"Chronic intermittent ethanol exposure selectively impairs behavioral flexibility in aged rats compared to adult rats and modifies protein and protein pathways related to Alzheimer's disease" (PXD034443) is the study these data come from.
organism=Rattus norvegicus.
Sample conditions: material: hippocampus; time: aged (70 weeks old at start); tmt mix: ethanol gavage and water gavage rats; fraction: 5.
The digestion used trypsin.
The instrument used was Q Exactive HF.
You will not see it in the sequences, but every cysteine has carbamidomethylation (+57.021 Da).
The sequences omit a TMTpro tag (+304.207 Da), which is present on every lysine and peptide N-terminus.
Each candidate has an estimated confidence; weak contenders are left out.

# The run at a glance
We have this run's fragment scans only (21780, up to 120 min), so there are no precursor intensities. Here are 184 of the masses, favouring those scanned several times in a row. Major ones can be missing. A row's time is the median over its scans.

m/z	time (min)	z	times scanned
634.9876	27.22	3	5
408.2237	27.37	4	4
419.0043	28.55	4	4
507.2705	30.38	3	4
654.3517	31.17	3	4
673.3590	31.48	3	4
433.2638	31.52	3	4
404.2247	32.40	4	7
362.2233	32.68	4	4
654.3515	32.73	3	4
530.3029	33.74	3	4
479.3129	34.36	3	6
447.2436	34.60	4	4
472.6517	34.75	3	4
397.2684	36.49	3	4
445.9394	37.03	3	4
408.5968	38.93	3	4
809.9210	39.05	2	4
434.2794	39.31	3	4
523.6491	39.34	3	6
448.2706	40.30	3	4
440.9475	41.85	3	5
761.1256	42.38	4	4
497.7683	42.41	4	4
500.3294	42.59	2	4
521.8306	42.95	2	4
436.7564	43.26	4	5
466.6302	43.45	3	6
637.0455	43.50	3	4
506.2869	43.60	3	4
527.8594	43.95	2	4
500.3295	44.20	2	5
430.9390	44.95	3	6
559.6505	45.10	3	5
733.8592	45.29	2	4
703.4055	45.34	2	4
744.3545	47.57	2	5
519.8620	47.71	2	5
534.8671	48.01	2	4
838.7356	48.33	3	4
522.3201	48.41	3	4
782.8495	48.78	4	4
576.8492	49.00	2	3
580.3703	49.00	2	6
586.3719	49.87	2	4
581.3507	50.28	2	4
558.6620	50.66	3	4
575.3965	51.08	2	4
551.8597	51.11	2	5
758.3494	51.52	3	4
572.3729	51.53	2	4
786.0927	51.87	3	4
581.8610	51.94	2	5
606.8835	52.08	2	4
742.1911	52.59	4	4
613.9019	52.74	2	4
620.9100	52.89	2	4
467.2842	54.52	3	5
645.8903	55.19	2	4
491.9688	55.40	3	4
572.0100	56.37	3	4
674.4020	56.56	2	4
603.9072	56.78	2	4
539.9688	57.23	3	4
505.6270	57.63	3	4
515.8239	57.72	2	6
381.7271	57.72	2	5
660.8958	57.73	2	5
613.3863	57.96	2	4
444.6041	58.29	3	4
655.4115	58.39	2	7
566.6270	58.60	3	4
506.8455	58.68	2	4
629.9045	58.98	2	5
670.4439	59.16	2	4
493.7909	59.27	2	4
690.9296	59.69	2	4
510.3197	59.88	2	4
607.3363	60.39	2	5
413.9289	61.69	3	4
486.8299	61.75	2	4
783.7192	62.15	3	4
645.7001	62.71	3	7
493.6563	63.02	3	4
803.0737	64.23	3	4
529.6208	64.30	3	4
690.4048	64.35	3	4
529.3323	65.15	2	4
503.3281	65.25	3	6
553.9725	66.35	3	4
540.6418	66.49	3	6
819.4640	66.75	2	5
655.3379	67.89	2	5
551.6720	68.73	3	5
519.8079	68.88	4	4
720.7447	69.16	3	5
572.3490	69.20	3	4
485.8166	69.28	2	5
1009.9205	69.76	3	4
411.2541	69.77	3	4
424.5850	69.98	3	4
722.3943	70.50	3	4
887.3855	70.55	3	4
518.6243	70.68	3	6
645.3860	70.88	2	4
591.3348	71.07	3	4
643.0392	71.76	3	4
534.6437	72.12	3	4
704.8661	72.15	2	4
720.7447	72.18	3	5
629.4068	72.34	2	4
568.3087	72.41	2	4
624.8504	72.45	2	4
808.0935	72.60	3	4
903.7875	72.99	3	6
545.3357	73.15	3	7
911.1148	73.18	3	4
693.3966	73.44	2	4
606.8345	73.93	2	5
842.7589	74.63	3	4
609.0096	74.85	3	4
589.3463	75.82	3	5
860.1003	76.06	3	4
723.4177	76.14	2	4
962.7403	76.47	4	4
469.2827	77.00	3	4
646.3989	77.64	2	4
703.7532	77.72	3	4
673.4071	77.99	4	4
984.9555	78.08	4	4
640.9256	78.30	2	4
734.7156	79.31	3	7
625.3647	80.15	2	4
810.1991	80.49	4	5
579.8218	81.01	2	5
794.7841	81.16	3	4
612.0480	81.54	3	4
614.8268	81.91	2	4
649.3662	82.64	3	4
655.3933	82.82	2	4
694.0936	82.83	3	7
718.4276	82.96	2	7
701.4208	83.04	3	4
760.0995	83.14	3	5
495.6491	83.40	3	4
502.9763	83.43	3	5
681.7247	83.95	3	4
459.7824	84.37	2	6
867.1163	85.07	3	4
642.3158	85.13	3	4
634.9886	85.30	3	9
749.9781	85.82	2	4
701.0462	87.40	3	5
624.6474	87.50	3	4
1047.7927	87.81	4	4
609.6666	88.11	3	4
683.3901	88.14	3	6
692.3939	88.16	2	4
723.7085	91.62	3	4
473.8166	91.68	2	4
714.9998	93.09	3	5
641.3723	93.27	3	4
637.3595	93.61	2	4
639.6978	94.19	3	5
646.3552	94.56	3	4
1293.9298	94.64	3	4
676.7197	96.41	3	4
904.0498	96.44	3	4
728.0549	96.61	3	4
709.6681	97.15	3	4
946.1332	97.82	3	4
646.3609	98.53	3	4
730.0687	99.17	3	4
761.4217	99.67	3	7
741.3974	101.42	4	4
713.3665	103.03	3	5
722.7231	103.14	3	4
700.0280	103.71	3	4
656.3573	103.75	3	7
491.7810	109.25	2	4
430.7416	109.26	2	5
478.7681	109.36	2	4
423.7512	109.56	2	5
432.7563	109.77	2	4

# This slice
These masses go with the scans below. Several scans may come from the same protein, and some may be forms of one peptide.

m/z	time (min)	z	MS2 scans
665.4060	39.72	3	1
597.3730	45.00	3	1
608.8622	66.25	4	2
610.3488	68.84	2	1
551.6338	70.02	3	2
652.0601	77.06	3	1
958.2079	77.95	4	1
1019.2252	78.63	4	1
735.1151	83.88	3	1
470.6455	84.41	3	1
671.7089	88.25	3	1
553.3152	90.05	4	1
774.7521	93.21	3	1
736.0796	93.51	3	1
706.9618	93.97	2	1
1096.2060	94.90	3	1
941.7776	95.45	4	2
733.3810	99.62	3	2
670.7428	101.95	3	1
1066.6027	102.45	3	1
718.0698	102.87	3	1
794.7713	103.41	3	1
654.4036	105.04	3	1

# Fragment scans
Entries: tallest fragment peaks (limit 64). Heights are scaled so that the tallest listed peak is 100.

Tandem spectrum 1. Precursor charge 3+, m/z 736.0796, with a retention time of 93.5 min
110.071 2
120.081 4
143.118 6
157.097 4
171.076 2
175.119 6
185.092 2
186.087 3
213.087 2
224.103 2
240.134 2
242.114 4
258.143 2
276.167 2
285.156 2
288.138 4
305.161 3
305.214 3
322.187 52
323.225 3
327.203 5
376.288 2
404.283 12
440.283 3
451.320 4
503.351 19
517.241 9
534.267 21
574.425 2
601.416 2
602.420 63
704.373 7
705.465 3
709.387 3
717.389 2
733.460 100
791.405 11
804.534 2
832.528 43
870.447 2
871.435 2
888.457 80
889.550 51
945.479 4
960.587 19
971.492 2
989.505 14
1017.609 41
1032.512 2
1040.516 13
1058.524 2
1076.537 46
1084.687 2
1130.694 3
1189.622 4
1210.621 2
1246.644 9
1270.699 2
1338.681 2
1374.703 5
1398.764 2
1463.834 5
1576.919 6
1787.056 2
Call: VVVMVGAGISTPSGIPDFR (99%)
Assignments: 175.119 -> y1, 322.187 -> y2, 534.267 -> y4, 704.373 -> y6, 791.405 -> y7, 888.457 -> y8, 989.505 -> y9, 1076.537 -> y10, 1189.622 -> y11, 1246.644 -> y12, 1374.703 -> y14, 404.283 -> b1, 503.351 -> b2, 602.420 -> b3, 733.460 -> b4, 832.528 -> b5, 889.550 -> b6, 960.587 -> b7, 1017.609 -> b8, 1130.694 -> b9, 305.161 -> y2-17, 517.241 -> y4-17, 870.447 -> y8-18, 871.435 -> y8-17, 971.492 -> y9-18, 1058.524 -> y10-18, 376.288 -> a1, 574.425 -> a3, 705.465 -> a4, 804.534 -> a5, 157.097 -> int. VG, 185.092 -> int. PS, 186.087 -> int. GAG, 213.087 -> int. PD, 224.103 -> int. PSG-18, 240.134 -> int. GIS-18, 242.114 -> int. PSG, 258.143 -> int. GIS, 285.156 -> int. VGAG, 288.138 -> int. MVG, 120.081 -> imm(F), 305.214 -> intact tag

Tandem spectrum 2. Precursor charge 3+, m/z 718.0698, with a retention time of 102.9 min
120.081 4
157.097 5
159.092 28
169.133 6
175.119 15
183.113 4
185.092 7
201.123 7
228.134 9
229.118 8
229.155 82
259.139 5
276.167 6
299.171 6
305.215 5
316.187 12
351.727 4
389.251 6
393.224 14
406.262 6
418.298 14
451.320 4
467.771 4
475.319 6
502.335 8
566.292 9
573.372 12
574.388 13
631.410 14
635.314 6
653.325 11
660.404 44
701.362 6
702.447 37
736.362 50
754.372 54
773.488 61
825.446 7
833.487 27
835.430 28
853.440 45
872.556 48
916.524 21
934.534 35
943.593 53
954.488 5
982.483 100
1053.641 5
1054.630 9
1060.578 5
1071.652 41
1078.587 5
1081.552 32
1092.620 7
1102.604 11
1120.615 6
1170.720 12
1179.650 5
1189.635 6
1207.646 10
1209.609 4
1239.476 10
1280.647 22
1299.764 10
Call: TCSTVEVQAVLSALLTR (99%)
Assignments: 175.119 -> y1, 276.167 -> y2, 389.251 -> y3, 502.335 -> y4, 573.372 -> y5, 660.404 -> y6, 773.488 -> y7, 872.556 -> y8, 943.593 -> y9, 1071.652 -> y10, 1170.720 -> y11, 1299.764 -> y12, 406.262 -> b1, 566.292 -> b2, 653.325 -> b3, 754.372 -> b4, 853.440 -> b5, 982.483 -> b6, 1081.552 -> b7, 1209.609 -> b8, 1280.647 -> b9, 259.139 -> y2-17, 1053.641 -> y10-18, 1054.630 -> y10-17, 635.314 -> b3-18, 736.362 -> b4-18, 835.430 -> b5-18, 825.446 -> a5, 954.488 -> a6, 183.113 -> int. TV-18, 201.123 -> int. TV, 228.134 -> int. VQ, 229.118 -> int. VE, 299.171 -> int. VQA, 305.215 -> intact tag

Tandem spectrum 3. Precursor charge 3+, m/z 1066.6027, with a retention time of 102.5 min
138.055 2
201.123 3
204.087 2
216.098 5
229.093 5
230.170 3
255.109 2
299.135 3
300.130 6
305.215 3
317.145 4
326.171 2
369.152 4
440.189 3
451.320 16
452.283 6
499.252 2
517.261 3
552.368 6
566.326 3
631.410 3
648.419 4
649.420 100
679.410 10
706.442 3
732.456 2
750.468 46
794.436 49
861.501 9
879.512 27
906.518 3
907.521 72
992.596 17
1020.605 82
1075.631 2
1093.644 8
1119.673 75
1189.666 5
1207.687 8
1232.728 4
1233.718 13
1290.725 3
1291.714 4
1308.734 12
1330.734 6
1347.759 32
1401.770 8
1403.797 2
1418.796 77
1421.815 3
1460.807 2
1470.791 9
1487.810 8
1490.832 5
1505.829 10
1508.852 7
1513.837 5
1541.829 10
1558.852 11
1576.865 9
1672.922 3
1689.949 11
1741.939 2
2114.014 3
Call: FGGIDILVNNASAISLTNTLETPTK (99%)
Assignments: 451.320 -> y1, 552.368 -> y2, 649.420 -> y3, 750.468 -> y4, 879.512 -> y5, 992.596 -> y6, 1093.644 -> y7, 1207.687 -> y8, 1308.734 -> y9, 1421.815 -> y10, 1508.852 -> y11, 452.283 -> b1, 566.326 -> b3, 679.410 -> b4, 794.436 -> b5, 907.521 -> b6, 1020.605 -> b7, 1119.673 -> b8, 1233.718 -> b9, 1347.759 -> b10, 1418.796 -> b11, 1505.829 -> b12, 1576.865 -> b13, 1689.949 -> b14, 631.410 -> y3-18, 732.456 -> y4-18, 861.501 -> y5-18, 1075.631 -> y7-18, 1189.666 -> y8-18, 1290.725 -> y9-18, 1291.714 -> y9-17, 1403.797 -> y10-18, 1490.832 -> y11-18, 1330.734 -> b10-17, 1401.770 -> b11-17, 1487.810 -> b12-18, 1558.852 -> b13-18, 1672.922 -> b14-17, 201.123 -> int. IS, 216.098 -> int. TN, 229.093 -> int. NN, 299.135 -> int. TNT-18, 300.130 -> int. NNA, 317.145 -> int. TNT, 305.215 -> intact tag

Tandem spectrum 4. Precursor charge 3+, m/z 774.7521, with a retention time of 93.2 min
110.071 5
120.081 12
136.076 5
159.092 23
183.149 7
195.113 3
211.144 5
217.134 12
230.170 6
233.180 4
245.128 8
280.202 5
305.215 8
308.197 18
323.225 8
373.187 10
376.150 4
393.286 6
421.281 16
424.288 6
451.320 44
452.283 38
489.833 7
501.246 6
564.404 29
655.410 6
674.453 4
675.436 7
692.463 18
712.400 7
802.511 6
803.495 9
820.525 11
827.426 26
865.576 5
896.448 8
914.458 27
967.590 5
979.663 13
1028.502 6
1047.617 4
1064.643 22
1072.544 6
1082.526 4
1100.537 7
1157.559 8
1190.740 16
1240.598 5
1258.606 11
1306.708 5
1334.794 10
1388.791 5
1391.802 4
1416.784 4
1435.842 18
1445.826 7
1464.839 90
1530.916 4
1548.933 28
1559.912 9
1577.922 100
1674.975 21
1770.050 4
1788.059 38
Call: FPYDSWGTPFQQLK (99%)
Assignments: 451.320 -> y1, 564.404 -> y2, 692.463 -> y3, 820.525 -> y4, 967.590 -> y5, 1064.643 -> y6, 452.283 -> b1, 712.400 -> b3, 827.426 -> b4, 914.458 -> b5, 1100.537 -> b6, 1157.559 -> b7, 1258.606 -> b8, 674.453 -> y3-18, 675.436 -> y3-17, 802.511 -> y4-18, 803.495 -> y4-17, 1047.617 -> y6-17, 896.448 -> b5-18, 1082.526 -> b6-18, 1240.598 -> b8-18, 424.288 -> a1, 1072.544 -> a6, 373.187 -> int. PFQ, 376.150 -> int. PYD, 501.246 -> int. PFQQ, 120.081 -> imm(F), 136.076 -> imm(Y), 159.092 -> imm(W), 305.215 -> intact tag

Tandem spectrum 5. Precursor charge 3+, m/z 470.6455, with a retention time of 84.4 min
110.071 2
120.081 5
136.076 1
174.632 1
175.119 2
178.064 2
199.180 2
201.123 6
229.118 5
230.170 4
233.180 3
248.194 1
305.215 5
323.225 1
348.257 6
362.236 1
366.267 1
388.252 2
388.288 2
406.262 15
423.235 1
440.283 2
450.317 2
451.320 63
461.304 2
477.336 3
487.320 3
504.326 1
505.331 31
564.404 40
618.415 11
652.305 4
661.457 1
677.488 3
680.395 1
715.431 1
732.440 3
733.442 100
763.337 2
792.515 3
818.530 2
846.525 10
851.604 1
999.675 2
Call: TVLDILK (90%) / TVIDLIK (10%)
Assignments (best match): 451.320 -> y1, 564.404 -> y2, 677.488 -> y3, 792.515 -> y4, 406.262 -> b1, 505.331 -> b2, 618.415 -> b3, 733.442 -> b4, 846.525 -> b5, 388.252 -> y4-17^2, 487.320 -> b2-18, 715.431 -> b4-18, 477.336 -> a2, 818.530 -> a5, 201.123 -> int. LD-28, 229.118 -> int. LD, 305.215 -> intact tag

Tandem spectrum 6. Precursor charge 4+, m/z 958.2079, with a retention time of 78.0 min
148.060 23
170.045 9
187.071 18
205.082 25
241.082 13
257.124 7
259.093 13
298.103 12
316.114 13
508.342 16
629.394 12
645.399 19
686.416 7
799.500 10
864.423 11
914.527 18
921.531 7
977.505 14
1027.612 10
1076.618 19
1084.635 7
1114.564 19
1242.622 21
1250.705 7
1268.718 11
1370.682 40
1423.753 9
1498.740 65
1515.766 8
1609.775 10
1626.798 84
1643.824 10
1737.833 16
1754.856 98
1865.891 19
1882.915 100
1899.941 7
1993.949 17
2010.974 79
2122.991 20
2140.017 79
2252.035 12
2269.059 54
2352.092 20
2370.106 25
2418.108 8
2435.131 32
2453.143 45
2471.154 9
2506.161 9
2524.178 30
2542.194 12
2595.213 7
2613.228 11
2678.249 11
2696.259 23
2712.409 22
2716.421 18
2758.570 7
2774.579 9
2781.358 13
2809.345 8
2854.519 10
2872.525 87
Call: AACEQLHQQQQQQQEETTAATLLLQGEEEGE (99%)
Assignments: 148.060 -> y1, 205.082 -> y2, 864.423 -> b5, 977.505 -> b6, 1114.564 -> b7, 1242.622 -> b8, 1370.682 -> b9, 1498.740 -> b10, 1626.798 -> b11, 1754.856 -> b12, 1882.915 -> b13, 2010.974 -> b14, 2140.017 -> b15, 2269.059 -> b16, 2370.106 -> b17, 2471.154 -> b18, 2542.194 -> b19, 2613.228 -> b20, 187.071 -> y2-18, 316.114 -> y3-18, 1609.775 -> b11-17, 1737.833 -> b12-17, 1865.891 -> b13-17, 1993.949 -> b14-17, 2122.991 -> b15-17, 2252.035 -> b16-17, 2352.092 -> b17-18, 2453.143 -> b18-18, 2524.178 -> b19-18, 2595.213 -> b20-18, 2696.259 -> b21-18, 2809.345 -> b22-18, 241.082 -> int. EE-18, 257.124 -> int. QQ, 259.093 -> int. EE

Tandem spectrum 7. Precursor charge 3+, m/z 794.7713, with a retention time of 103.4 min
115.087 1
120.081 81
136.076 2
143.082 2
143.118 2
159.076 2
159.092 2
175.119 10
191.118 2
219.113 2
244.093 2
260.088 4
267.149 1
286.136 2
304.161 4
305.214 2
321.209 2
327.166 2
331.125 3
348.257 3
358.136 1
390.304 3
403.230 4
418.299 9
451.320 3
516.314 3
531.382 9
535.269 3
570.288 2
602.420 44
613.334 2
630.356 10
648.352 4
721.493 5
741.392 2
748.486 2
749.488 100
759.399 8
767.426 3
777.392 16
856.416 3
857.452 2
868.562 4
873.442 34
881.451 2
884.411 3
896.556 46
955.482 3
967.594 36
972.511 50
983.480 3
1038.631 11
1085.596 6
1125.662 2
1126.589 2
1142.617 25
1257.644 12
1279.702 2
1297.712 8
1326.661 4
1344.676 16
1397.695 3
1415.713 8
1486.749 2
Call: ILAFFAASDGIVNENLVER (99%)
Assignments: 175.119 -> y1, 304.161 -> y2, 403.230 -> y3, 516.314 -> y4, 630.356 -> y5, 759.399 -> y6, 873.442 -> y7, 972.511 -> y8, 1085.596 -> y9, 1142.617 -> y10, 1257.644 -> y11, 1344.676 -> y12, 1415.713 -> y13, 1486.749 -> y14, 418.299 -> b1, 531.382 -> b2, 602.420 -> b3, 749.488 -> b4, 896.556 -> b5, 967.594 -> b6, 1038.631 -> b7, 1125.662 -> b8, 1297.712 -> b10, 613.334 -> y5-17, 741.392 -> y6-18, 856.416 -> y7-17, 955.482 -> y8-17, 1326.661 -> y12-18, 1397.695 -> y13-18, 1279.702 -> b10-18, 390.304 -> a1, 721.493 -> a4, 868.562 -> a5, 115.087 -> int. AA-28, 143.082 -> int. AA, 159.076 -> int. AS, 191.118 -> int. AF-28, 219.113 -> int. AF, 244.093 -> int. NE, 260.088 -> int. SDG, 331.125 -> int. ASDG, 358.136 -> int. NEN, 120.081 -> imm(F), 305.214 -> intact tag

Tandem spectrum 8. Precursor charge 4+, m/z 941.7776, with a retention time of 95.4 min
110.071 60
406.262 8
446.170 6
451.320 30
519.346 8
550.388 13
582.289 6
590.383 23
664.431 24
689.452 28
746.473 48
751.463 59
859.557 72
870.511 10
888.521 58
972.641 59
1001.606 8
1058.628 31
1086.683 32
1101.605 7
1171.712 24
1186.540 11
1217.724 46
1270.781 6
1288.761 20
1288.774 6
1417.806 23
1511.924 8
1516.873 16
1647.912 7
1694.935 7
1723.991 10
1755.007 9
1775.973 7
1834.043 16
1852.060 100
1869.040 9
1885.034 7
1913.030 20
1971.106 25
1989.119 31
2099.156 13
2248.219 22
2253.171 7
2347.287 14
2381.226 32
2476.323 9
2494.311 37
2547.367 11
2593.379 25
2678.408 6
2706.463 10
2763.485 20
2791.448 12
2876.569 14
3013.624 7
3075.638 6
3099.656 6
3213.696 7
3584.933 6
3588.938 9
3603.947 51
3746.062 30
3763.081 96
Call: TLAVGLINMAEVMQHPNEGALVLGLHSNVK (99%)
Assignments: 451.320 -> y1, 550.388 -> y2, 664.431 -> y3, 751.463 -> y4, 888.521 -> y5, 1001.606 -> y6, 1058.628 -> y7, 1171.712 -> y8, 1270.781 -> y9, 1511.924 -> y12, 1755.007 -> y14, 1852.060 -> y15, 1989.119 -> y16, 2248.219 -> y18, 2347.287 -> y19, 2476.323 -> y20, 2547.367 -> y21, 2678.408 -> y22, 3075.638 -> y26, 406.262 -> b1, 519.346 -> b2, 590.383 -> b3, 689.452 -> b4, 746.473 -> b5, 859.557 -> b6, 972.641 -> b7, 1086.683 -> b8, 1217.724 -> b9, 1288.761 -> b10, 1417.806 -> b11, 1516.873 -> b12, 1647.912 -> b13, 1775.973 -> b14, 1913.030 -> b15, 2253.171 -> b18, 2381.226 -> b20, 2494.311 -> b21, 2593.379 -> b22, 2706.463 -> b23, 2763.485 -> b24, 2876.569 -> b25, 3013.624 -> b26, 870.511 -> y5-18, 1834.043 -> y15-18, 1971.106 -> y16-18, 2099.156 -> y17-18, 1885.034 -> a15, 446.170 -> int. NMAE, 582.289 -> int. PNEGAL, 110.071 -> imm(H)

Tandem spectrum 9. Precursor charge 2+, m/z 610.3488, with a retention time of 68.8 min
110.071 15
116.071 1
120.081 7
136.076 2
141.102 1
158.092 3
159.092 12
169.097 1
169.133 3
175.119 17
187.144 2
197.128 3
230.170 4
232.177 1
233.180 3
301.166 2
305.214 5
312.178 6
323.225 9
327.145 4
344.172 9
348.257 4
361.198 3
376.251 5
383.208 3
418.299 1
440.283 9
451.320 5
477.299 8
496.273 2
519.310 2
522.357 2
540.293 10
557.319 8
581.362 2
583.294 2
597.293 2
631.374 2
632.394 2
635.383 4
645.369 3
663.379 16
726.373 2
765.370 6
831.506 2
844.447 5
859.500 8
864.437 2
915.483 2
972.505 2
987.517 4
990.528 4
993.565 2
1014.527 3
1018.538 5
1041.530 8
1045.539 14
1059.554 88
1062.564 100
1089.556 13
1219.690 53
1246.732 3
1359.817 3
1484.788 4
Call: ATWPVWR (95%)
Assignments: 175.119 -> y1, 361.198 -> y2, 557.319 -> y4, 844.447 -> y6, 376.251 -> b1, 477.299 -> b2, 663.379 -> b3, 859.500 -> b5, 158.092 -> y1-17, 344.172 -> y2-17, 540.293 -> y4-17, 726.373 -> y5-17, 645.369 -> b3-18, 348.257 -> a1, 635.383 -> a3, 831.506 -> a5, 1219.690 -> parent, 383.208 -> int. WPV, 159.092 -> imm(W), 305.214 -> intact tag

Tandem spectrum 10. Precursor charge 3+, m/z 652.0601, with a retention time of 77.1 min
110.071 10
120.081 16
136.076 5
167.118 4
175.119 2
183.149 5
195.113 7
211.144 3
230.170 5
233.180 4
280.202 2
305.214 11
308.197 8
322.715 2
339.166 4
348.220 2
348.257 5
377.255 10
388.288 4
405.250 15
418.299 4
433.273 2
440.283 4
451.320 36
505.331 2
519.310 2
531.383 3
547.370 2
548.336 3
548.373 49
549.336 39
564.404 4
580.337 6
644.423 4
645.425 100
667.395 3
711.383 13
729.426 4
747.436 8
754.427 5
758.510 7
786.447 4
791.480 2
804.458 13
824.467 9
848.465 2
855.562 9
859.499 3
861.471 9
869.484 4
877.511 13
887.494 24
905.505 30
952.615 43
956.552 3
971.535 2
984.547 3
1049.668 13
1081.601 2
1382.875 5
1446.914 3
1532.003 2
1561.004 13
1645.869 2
Call: PFPTGTPPPLPPK (99%)
Assignments: 451.320 -> y1, 548.373 -> y2, 645.425 -> y3, 758.510 -> y4, 855.562 -> y5, 952.615 -> y6, 1049.668 -> y7, 549.336 -> b2, 747.436 -> b4, 804.458 -> b5, 905.505 -> b6, 729.426 -> b4-18, 786.447 -> b5-18, 887.494 -> b6-18, 984.547 -> b7-18, 1081.601 -> b8-18, 877.511 -> a6, 167.118 -> int. PP-28, 183.149 -> int. PL-28, 195.113 -> int. PP, 211.144 -> int. PL, 308.197 -> int. PPL, 405.250 -> int. PPPL, 120.081 -> imm(F), 305.214 -> intact tag

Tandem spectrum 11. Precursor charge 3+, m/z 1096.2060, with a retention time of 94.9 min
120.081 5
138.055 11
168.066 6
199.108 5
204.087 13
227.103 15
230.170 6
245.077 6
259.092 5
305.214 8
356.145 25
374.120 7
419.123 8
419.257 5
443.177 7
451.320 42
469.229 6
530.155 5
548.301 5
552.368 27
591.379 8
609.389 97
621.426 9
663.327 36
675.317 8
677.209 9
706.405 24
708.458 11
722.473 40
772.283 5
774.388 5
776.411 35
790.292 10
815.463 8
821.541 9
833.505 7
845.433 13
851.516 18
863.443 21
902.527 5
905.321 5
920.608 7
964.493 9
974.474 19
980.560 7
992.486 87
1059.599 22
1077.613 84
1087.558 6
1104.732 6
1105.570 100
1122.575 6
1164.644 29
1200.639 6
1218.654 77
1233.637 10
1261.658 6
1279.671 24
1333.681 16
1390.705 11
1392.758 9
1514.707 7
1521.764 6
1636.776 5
Call: NEDLSELLN(+0.98)GMDEELDSPEELGTK (99%)
Assignments: 451.320 -> y1, 552.368 -> y2, 609.389 -> y3, 722.473 -> y4, 851.516 -> y5, 980.560 -> y6, 1077.613 -> y7, 1164.644 -> y8, 1279.671 -> y9, 1392.758 -> y10, 419.257 -> b1, 548.301 -> b2, 663.327 -> b3, 776.411 -> b4, 863.443 -> b5, 992.486 -> b6, 1105.570 -> b7, 1218.654 -> b8, 1333.681 -> b9, 1390.705 -> b10, 1636.776 -> b12, 591.379 -> y3-18, 833.505 -> y5-18, 1059.599 -> y7-18, 1261.658 -> y9-18, 845.433 -> b5-18, 974.474 -> b6-18, 1087.558 -> b7-18, 1200.639 -> b8-18, 964.493 -> a6, 199.108 -> int. PE-28, 227.103 -> int. PE, 245.077 -> int. ED, 259.092 -> int. EE, 356.145 -> int. PEE, 374.120 -> int. DEE, 419.123 -> int. N(+0.98)GMD, 443.177 -> int. SPEE, 469.229 -> int. PEEL, 305.214 -> intact tag

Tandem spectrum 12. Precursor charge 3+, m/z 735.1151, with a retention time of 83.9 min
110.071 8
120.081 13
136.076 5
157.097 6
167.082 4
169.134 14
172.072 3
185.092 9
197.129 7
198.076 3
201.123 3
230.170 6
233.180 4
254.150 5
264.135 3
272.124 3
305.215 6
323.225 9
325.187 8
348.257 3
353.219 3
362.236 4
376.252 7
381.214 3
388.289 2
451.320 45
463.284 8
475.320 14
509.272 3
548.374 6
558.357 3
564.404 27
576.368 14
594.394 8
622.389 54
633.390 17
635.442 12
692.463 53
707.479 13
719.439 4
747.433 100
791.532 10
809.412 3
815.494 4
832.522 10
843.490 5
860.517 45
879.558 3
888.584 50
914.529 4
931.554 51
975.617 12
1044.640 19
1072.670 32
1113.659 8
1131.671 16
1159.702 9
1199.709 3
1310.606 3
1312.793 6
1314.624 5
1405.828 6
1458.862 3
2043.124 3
Call: ASIGNIALSPSPVGAIK (99%)
Assignments: 451.320 -> y1, 564.404 -> y2, 635.442 -> y3, 692.463 -> y4, 791.532 -> y5, 888.584 -> y6, 975.617 -> y7, 1072.670 -> y8, 1159.702 -> y9, 376.252 -> b1, 463.284 -> b2, 576.368 -> b3, 633.390 -> b4, 747.433 -> b5, 860.517 -> b6, 931.554 -> b7, 1044.640 -> b8, 1131.671 -> b9, 558.357 -> b3-18, 843.490 -> b6-17, 1113.659 -> b9-18, 348.257 -> a1, 548.374 -> a3, 719.439 -> a5, 832.522 -> a6, 157.097 -> int. VG, 167.082 -> int. SP-18, 169.134 -> int. PV-28, 172.072 -> int. GN, 185.092 -> int. SP, 197.129 -> int. PV, 201.123 -> int. SI, 254.150 -> int. PVG, 272.124 -> int. SPS, 325.187 -> int. PVGA, 381.214 -> int. PSPV, 509.272 -> int. PSPVGA, 305.215 -> intact tag

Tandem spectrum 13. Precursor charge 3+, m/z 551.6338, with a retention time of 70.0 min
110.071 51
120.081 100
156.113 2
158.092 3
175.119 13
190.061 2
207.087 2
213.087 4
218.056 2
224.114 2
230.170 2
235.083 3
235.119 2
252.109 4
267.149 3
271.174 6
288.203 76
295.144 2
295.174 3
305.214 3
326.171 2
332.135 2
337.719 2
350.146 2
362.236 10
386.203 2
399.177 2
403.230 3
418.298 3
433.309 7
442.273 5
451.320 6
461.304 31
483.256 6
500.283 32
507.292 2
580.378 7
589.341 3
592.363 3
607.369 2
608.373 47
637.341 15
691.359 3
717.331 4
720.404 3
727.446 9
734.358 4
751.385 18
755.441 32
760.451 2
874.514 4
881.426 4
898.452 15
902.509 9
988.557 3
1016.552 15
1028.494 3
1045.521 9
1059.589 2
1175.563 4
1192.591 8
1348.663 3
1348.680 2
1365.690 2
Call: GVFFFNHPDLR (99%)
Assignments: 175.119 -> y1, 288.203 -> y2, 403.230 -> y3, 500.283 -> y4, 637.341 -> y5, 751.385 -> y6, 898.452 -> y7, 1045.521 -> y8, 1192.591 -> y9, 362.236 -> b1, 461.304 -> b2, 608.373 -> b3, 755.441 -> b4, 902.509 -> b5, 1016.552 -> b6, 1365.690 -> b9, 158.092 -> y1-17, 271.174 -> y2-17, 386.203 -> y3-17, 483.256 -> y4-17, 734.358 -> y6-17, 881.426 -> y7-17, 1028.494 -> y8-17, 1175.563 -> y9-17, 1348.663 -> b9-17, 433.309 -> a2, 580.378 -> a3, 727.446 -> a4, 874.514 -> a5, 988.557 -> a6, 213.087 -> int. PD, 224.114 -> int. NH-28, 235.119 -> int. HP, 252.109 -> int. NH, 267.149 -> int. FF-28, 295.144 -> int. FF, 326.171 -> int. PDL, 350.146 -> int. HPD, 399.177 -> int. FNH, 110.071 -> imm(H), 120.081 -> imm(F), 305.214 -> intact tag

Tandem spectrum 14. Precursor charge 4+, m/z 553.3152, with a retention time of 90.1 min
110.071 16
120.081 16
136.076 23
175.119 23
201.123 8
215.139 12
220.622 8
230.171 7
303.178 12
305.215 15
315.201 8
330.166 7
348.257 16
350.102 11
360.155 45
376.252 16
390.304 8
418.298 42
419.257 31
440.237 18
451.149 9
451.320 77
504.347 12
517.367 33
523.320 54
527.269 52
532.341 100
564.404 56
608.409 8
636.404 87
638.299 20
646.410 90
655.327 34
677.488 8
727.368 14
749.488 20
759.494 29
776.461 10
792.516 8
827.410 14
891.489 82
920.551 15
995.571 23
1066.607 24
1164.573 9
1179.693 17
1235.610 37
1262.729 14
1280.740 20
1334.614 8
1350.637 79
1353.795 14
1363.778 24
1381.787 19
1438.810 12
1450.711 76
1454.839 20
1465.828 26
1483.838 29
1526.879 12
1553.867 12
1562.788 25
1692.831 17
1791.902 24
Call: AFLINGYTSM(+15.99)DLLK (99%)
Assignments: 451.320 -> y1, 564.404 -> y2, 677.488 -> y3, 792.516 -> y4, 376.252 -> b1, 523.320 -> b2, 636.404 -> b3, 749.488 -> b4, 920.551 -> b6, 348.257 -> a1, 608.409 -> a3, 350.102 -> int. SM(+15.99)D, 451.149 -> int. TSM(+15.99)D, 120.081 -> imm(F), 136.076 -> imm(Y), 305.215 -> intact tag

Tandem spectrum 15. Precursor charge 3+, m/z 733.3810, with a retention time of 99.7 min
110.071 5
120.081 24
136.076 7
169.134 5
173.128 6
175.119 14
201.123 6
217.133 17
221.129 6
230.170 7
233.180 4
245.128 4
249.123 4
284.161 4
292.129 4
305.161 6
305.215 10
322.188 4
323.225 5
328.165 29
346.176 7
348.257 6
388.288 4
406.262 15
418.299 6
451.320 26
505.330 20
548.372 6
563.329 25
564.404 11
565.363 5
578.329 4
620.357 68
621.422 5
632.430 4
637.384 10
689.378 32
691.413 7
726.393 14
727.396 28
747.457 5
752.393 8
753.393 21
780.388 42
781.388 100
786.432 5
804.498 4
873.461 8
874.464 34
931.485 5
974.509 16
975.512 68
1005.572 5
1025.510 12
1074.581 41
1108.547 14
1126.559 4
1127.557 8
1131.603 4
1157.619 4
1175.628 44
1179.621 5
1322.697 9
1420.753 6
Call: TVDCPFTVTFYGALFR (99%)
Assignments: 175.119 -> y1, 322.188 -> y2, 563.329 -> y5, 726.393 -> y6, 873.461 -> y7, 974.509 -> y8, 406.262 -> b1, 505.330 -> b2, 620.357 -> b3, 780.388 -> b4, 305.161 -> y2-17, 752.393 -> a4, 292.129 -> int. YGA, 328.165 -> int. PFT-18, 346.176 -> int. PFT, 120.081 -> imm(F), 136.076 -> imm(Y), 305.215 -> intact tag

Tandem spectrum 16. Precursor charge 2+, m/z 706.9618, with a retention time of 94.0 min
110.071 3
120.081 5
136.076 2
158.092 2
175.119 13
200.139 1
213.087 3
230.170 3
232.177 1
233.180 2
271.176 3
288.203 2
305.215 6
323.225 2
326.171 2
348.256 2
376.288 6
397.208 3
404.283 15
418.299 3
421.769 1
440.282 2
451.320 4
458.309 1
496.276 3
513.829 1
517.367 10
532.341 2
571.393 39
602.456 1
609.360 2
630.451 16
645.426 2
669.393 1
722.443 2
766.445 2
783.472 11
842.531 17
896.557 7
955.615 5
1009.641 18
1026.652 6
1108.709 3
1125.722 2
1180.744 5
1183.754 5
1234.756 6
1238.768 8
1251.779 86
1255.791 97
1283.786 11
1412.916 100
Call: VILPDLAVLR (99%)
Assignments: 175.119 -> y1, 288.203 -> y2, 458.309 -> y4, 571.393 -> y5, 783.472 -> y7, 896.557 -> y8, 1009.641 -> y9, 404.283 -> b1, 517.367 -> b2, 630.451 -> b3, 842.531 -> b5, 955.615 -> b6, 1026.652 -> b7, 1125.722 -> b8, 158.092 -> y1-17, 271.176 -> y2-17, 669.393 -> y6-17, 766.445 -> y7-17, 376.288 -> a1, 602.456 -> a3, 1412.916 -> parent, 326.171 -> int. LPD, 397.208 -> int. PDLA, 496.276 -> int. PDLAV, 609.360 -> int. PDLAVL, 305.215 -> intact tag

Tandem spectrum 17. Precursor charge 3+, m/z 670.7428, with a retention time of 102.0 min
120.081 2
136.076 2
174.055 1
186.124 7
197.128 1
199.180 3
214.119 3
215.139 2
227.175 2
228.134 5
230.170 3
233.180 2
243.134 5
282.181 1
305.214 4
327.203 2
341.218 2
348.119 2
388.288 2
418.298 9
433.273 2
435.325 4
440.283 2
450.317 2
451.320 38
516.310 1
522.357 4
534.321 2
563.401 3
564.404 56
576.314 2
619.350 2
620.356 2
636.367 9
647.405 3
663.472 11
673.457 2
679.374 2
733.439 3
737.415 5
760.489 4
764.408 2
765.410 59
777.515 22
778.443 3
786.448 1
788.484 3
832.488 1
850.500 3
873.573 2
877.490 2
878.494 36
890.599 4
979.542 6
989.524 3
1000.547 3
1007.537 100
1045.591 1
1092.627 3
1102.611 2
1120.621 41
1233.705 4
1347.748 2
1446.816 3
Call: IW(+31.99)ELELINVLK (90%)
Assignments: 451.320 -> y1, 564.404 -> y2, 663.472 -> y3, 777.515 -> y4, 890.599 -> y5, 418.298 -> b1, 636.367 -> b2, 765.410 -> b3, 878.494 -> b4, 1007.537 -> b5, 1120.621 -> b6, 1233.705 -> b7, 1347.748 -> b8, 1446.816 -> b9, 760.489 -> y4-17, 873.573 -> y5-17, 989.524 -> b5-18, 1102.611 -> b6-18, 737.415 -> a3, 850.500 -> a4, 979.542 -> a5, 1092.627 -> a6, 186.124 -> int. NV-28, 199.180 -> int. LI-28, 214.119 -> int. NV, 215.139 -> int. EL-28, 227.175 -> int. LI, 228.134 -> int. IN, 243.134 -> int. EL, 327.203 -> int. INV, 341.218 -> int. LIN, 348.119 -> int. W(+31.99)E, 440.283 -> int. LINV, 305.214 -> intact tag

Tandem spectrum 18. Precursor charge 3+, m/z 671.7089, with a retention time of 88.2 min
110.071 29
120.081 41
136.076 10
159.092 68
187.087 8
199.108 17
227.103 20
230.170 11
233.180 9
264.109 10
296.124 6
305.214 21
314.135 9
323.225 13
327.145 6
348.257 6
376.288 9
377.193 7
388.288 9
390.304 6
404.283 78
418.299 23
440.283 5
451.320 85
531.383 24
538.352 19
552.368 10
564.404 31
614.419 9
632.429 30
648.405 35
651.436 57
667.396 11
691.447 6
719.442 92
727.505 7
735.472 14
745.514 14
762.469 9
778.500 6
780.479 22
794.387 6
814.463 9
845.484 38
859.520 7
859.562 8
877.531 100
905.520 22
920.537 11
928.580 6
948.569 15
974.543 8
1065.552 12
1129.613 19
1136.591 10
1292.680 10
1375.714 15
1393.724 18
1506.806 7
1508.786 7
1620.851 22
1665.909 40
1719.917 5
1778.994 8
Call: VPFAWCAPESLK (99%)
Assignments: 451.320 -> y1, 564.404 -> y2, 651.436 -> y3, 780.479 -> y4, 877.531 -> y5, 948.569 -> y6, 404.283 -> b1, 648.405 -> b3, 719.442 -> b4, 905.520 -> b5, 1065.552 -> b6, 1136.591 -> b7, 762.469 -> y4-18, 859.520 -> y5-18, 376.288 -> a1, 691.447 -> a4, 199.108 -> int. PE-28, 227.103 -> int. PE, 296.124 -> int. PES-18, 314.135 -> int. PES, 120.081 -> imm(F), 159.092 -> imm(W), 305.214 -> intact tag

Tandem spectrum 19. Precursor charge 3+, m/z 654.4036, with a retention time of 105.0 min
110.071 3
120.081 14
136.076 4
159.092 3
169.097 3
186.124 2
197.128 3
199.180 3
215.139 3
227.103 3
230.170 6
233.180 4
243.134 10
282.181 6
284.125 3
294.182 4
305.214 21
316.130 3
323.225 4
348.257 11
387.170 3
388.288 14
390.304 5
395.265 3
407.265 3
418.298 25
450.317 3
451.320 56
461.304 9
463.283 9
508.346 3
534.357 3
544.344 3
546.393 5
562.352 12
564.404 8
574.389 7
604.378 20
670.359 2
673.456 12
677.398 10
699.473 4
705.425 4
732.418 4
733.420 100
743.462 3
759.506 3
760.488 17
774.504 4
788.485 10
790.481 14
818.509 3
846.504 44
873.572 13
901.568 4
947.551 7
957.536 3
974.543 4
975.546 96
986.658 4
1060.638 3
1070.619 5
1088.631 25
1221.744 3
Against scan 17, this peptide measures about 49.02 Da lighter. The peaks in common include scan 17's b1, y1 and y2.
Call: IWELELIN(-17.03)VLK (75%)
Assignments: 451.320 -> y1, 564.404 -> y2, 760.488 -> y4, 873.572 -> y5, 986.658 -> y6, 418.298 -> b1, 604.378 -> b2, 733.420 -> b3, 846.504 -> b4, 975.546 -> b5, 1088.631 -> b6, 546.393 -> y2-18, 743.462 -> y4-17, 957.536 -> b5-18, 1070.619 -> b6-18, 390.304 -> a1, 705.425 -> a3, 818.509 -> a4, 947.551 -> a5, 1060.638 -> a6, 215.139 -> int. EL-28, 243.134 -> int. EL, 316.130 -> int. WE, 159.092 -> imm(W), 305.214 -> intact tag

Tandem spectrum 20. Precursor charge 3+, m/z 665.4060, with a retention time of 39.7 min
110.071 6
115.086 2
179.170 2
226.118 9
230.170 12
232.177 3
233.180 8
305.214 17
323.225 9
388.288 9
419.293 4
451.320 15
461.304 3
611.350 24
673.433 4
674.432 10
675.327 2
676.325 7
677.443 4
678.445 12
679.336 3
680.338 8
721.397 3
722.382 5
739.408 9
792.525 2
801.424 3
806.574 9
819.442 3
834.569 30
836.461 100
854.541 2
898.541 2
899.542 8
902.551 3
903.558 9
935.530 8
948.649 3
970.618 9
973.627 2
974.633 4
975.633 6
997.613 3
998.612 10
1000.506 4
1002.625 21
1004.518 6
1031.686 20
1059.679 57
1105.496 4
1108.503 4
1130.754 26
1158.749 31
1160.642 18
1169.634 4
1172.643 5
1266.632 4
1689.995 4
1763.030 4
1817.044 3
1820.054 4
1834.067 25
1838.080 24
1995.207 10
Call: PKPQVPQCK (99%)
Assignments: 451.320 -> y1, 611.350 -> y2, 739.408 -> y3, 836.461 -> y4, 935.530 -> y5, 1160.642 -> y7, 834.569 -> b2, 1059.679 -> b4, 1158.749 -> b5, 721.397 -> y3-18, 722.382 -> y3-17, 819.442 -> y4-17, 806.574 -> a2, 1031.686 -> a4, 1130.754 -> a5, 226.118 -> int. PQ, 305.214 -> intact tag

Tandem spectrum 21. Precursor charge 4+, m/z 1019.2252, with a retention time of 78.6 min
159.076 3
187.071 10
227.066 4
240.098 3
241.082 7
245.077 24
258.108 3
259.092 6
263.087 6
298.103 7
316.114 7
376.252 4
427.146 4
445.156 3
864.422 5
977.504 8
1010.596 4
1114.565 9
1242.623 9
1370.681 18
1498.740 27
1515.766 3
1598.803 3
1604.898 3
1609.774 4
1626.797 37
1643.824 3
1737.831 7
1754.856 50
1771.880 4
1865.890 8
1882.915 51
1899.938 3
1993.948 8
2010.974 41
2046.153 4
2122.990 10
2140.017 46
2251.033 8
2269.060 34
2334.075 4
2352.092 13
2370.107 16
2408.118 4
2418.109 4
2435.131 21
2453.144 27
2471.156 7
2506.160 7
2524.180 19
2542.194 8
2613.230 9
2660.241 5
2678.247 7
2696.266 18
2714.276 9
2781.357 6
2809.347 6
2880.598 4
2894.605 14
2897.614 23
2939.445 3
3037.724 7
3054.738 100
Relative to scan 6, this peptide measures about 244.07 Da heavier. Shared peaks include scan 6's b13, b14, b15, b16, b17, b18, b19 and b20.
Call: AACEQLHQQQQQQQEETTAATLLLQGEEEGEED (99%)
Assignments: 263.087 -> y2, 376.252 -> b1, 864.422 -> b5, 977.504 -> b6, 1114.565 -> b7, 1242.623 -> b8, 1370.681 -> b9, 1498.740 -> b10, 1626.797 -> b11, 1754.856 -> b12, 1882.915 -> b13, 2010.974 -> b14, 2140.017 -> b15, 2269.060 -> b16, 2370.107 -> b17, 2471.156 -> b18, 2542.194 -> b19, 2613.230 -> b20, 2714.276 -> b21, 245.077 -> y2-18, 1609.774 -> b11-17, 1737.831 -> b12-17, 1865.890 -> b13-17, 1993.948 -> b14-17, 2122.990 -> b15-17, 2251.033 -> b16-18, 2352.092 -> b17-18, 2453.144 -> b18-18, 2524.180 -> b19-18, 2696.266 -> b21-18, 2809.347 -> b22-18, 1598.803 -> a11, 159.076 -> int. GE-28, 187.071 -> int. GE, 240.098 -> int. EQ-18, 241.082 -> int. EE-18, 258.108 -> int. EQ, 259.092 -> int. EE, 298.103 -> int. GEE-18, 316.114 -> int. GEE, 445.156 -> int. GEEE

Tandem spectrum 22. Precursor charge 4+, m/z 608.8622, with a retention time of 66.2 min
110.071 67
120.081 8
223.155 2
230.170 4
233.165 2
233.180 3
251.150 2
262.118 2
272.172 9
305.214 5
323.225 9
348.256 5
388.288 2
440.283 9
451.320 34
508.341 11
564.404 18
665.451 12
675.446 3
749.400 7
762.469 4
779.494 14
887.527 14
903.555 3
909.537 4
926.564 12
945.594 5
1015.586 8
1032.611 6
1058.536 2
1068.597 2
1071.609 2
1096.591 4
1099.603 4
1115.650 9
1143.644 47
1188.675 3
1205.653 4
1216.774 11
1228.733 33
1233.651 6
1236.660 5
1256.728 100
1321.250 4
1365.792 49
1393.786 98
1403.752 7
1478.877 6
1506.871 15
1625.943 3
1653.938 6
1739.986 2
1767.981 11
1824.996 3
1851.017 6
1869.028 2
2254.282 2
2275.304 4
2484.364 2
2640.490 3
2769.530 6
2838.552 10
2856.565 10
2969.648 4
Call: TLRPDQQLHIFNTLK (99%)
Assignments: 451.320 -> y1, 564.404 -> y2, 665.451 -> y3, 779.494 -> y4, 926.564 -> y5, 675.446 -> b3, 887.527 -> b5, 1015.586 -> b6, 1143.644 -> b7, 1256.728 -> b8, 1393.786 -> b9, 1506.871 -> b10, 1653.938 -> b11, 1767.981 -> b12, 1869.028 -> b13, 762.469 -> y4-17, 909.537 -> y5-17, 1739.986 -> y12-18, 1851.017 -> b13-18, 1115.650 -> a7, 1228.733 -> a8, 1365.792 -> a9, 1478.877 -> a10, 1625.943 -> a11, 223.155 -> int. LH-28, 251.150 -> int. LH, 262.118 -> int. FN, 110.071 -> imm(H), 120.081 -> imm(F), 305.214 -> intact tag

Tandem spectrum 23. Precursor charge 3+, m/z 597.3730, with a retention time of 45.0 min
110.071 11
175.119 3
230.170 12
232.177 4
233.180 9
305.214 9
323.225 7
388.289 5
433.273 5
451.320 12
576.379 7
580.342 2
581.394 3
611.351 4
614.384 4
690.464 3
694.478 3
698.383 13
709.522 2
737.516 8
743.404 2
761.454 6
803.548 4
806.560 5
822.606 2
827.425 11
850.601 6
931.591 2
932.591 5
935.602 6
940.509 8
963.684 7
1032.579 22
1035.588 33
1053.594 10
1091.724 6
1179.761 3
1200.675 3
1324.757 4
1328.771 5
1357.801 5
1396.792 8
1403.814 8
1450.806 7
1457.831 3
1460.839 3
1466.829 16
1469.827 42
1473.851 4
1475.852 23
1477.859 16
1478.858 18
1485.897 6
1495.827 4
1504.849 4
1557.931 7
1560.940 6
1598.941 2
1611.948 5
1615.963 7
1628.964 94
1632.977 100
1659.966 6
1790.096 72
Call: KLLESCK (99%)
Assignments: 451.320 -> y1, 611.351 -> y2, 698.383 -> y3, 827.425 -> y4, 940.509 -> y5, 1053.594 -> y6, 737.516 -> b1, 850.601 -> b2, 963.684 -> b3, 1179.761 -> b5, 1035.588 -> y6-18, 709.522 -> a1, 822.606 -> a2, 1790.096 -> parent, 305.214 -> intact tag

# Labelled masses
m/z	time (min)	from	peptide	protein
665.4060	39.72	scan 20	PKPQVPQCK	Myo1e
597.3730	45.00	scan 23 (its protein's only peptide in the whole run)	KLLESCK	Fbxl4 (rests on one peptide)
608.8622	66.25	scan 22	TLRPDQQLHIFNTLK	Cds2
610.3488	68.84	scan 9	ATWPVWR	Myo1e
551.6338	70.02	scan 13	GVFFFNHPDLR	Ndufs3
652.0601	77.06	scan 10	PFPTGTPPPLPPK	Sgip1
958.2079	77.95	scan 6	AACEQLHQQQQQQQEETTAATLLLQGEEEGE	RCG49429 (A6J305)
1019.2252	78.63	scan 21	AACEQLHQQQQQQQEETTAATLLLQGEEEGEED	RCG49429 (A6J305)
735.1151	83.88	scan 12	ASIGNIALSPSPVGAIK	a variant or close relative of Sgip1
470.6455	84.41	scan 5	TVLDILK	Anks1b (or a close relative)
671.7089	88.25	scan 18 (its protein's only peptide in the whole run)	VPFAWCAPESLK	Tnk2 (rests on one peptide)
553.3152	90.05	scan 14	AFLINGYTSM(+15.99)DLLK	Anks1b
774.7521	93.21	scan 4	FPYDSWGTPFQQLK	Map2k6
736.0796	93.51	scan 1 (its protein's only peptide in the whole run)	VVVMVGAGISTPSGIPDFR	Sirt3 (rests on one peptide)
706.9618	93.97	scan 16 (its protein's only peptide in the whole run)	VILPDLAVLR	Plcb4 (rests on one peptide)
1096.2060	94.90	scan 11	NEDLSELLN(+0.98)GMDEELDSPEELGTK	Ank3
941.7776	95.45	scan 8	TLAVGLINMAEVMQHPNEGALVLGLHSNVK	Pacs1
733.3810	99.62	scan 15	TVDCPFTVTFYGALFR	Map2k6
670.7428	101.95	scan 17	IW(+31.99)ELELINVLK	Anks1b
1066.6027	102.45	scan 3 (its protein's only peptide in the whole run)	FGGIDILVNNASAISLTNTLETPTK	Hsdl2 (rests on one peptide)
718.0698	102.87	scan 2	TCSTVEVQAVLSALLTR	Pacs1
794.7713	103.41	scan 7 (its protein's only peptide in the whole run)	ILAFFAASDGIVNENLVER	Rrm2b (rests on one peptide)
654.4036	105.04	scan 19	IWELELIN(-17.03)VLK (uncertain)	Anks1b, if the peptide is right

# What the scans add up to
- Scans 2 and 8: 2 peptides of Phosphofurin acidic cluster sorting protein 1 (Pacs1, O88588). These scans cover residues 208-237 and 591-607 of its 961 residues.
- Scans 4 and 15: 2 peptides of mitogen-activated protein kinase kinase (Map2k6, A0ABK0M3C5). These scans cover residues 107-122 and 256-269 of its 335 residues.
- Scans 5, 14 and 17: 3 peptides of Ankyrin repeat and sterile alpha motif domain-containing protein 1B (Anks1b, P0C6S7). These scans cover residues 261-267, 904-917 and 919-929 of its 1260 residues. 1 of the peptides could also come from a close relative. Scan 19 may belong here too.
- Scans 6 and 21: 2 peptides of RCG49429 (rCG_49429, A6J305). These scans cover residues 187-219 of its 219 residues.
- Scans 9 and 20: 2 peptides of Unconventional myosin-Ie (Myo1e, Q63356). These scans cover residues 642-648 and 1048-1056 of its 1107 residues.
- Scans 10 and 12: 2 peptides of SH3-containing GRB2-like protein 3-interacting protein 1 (Sgip1, P0DJJ3) or of its close relatives.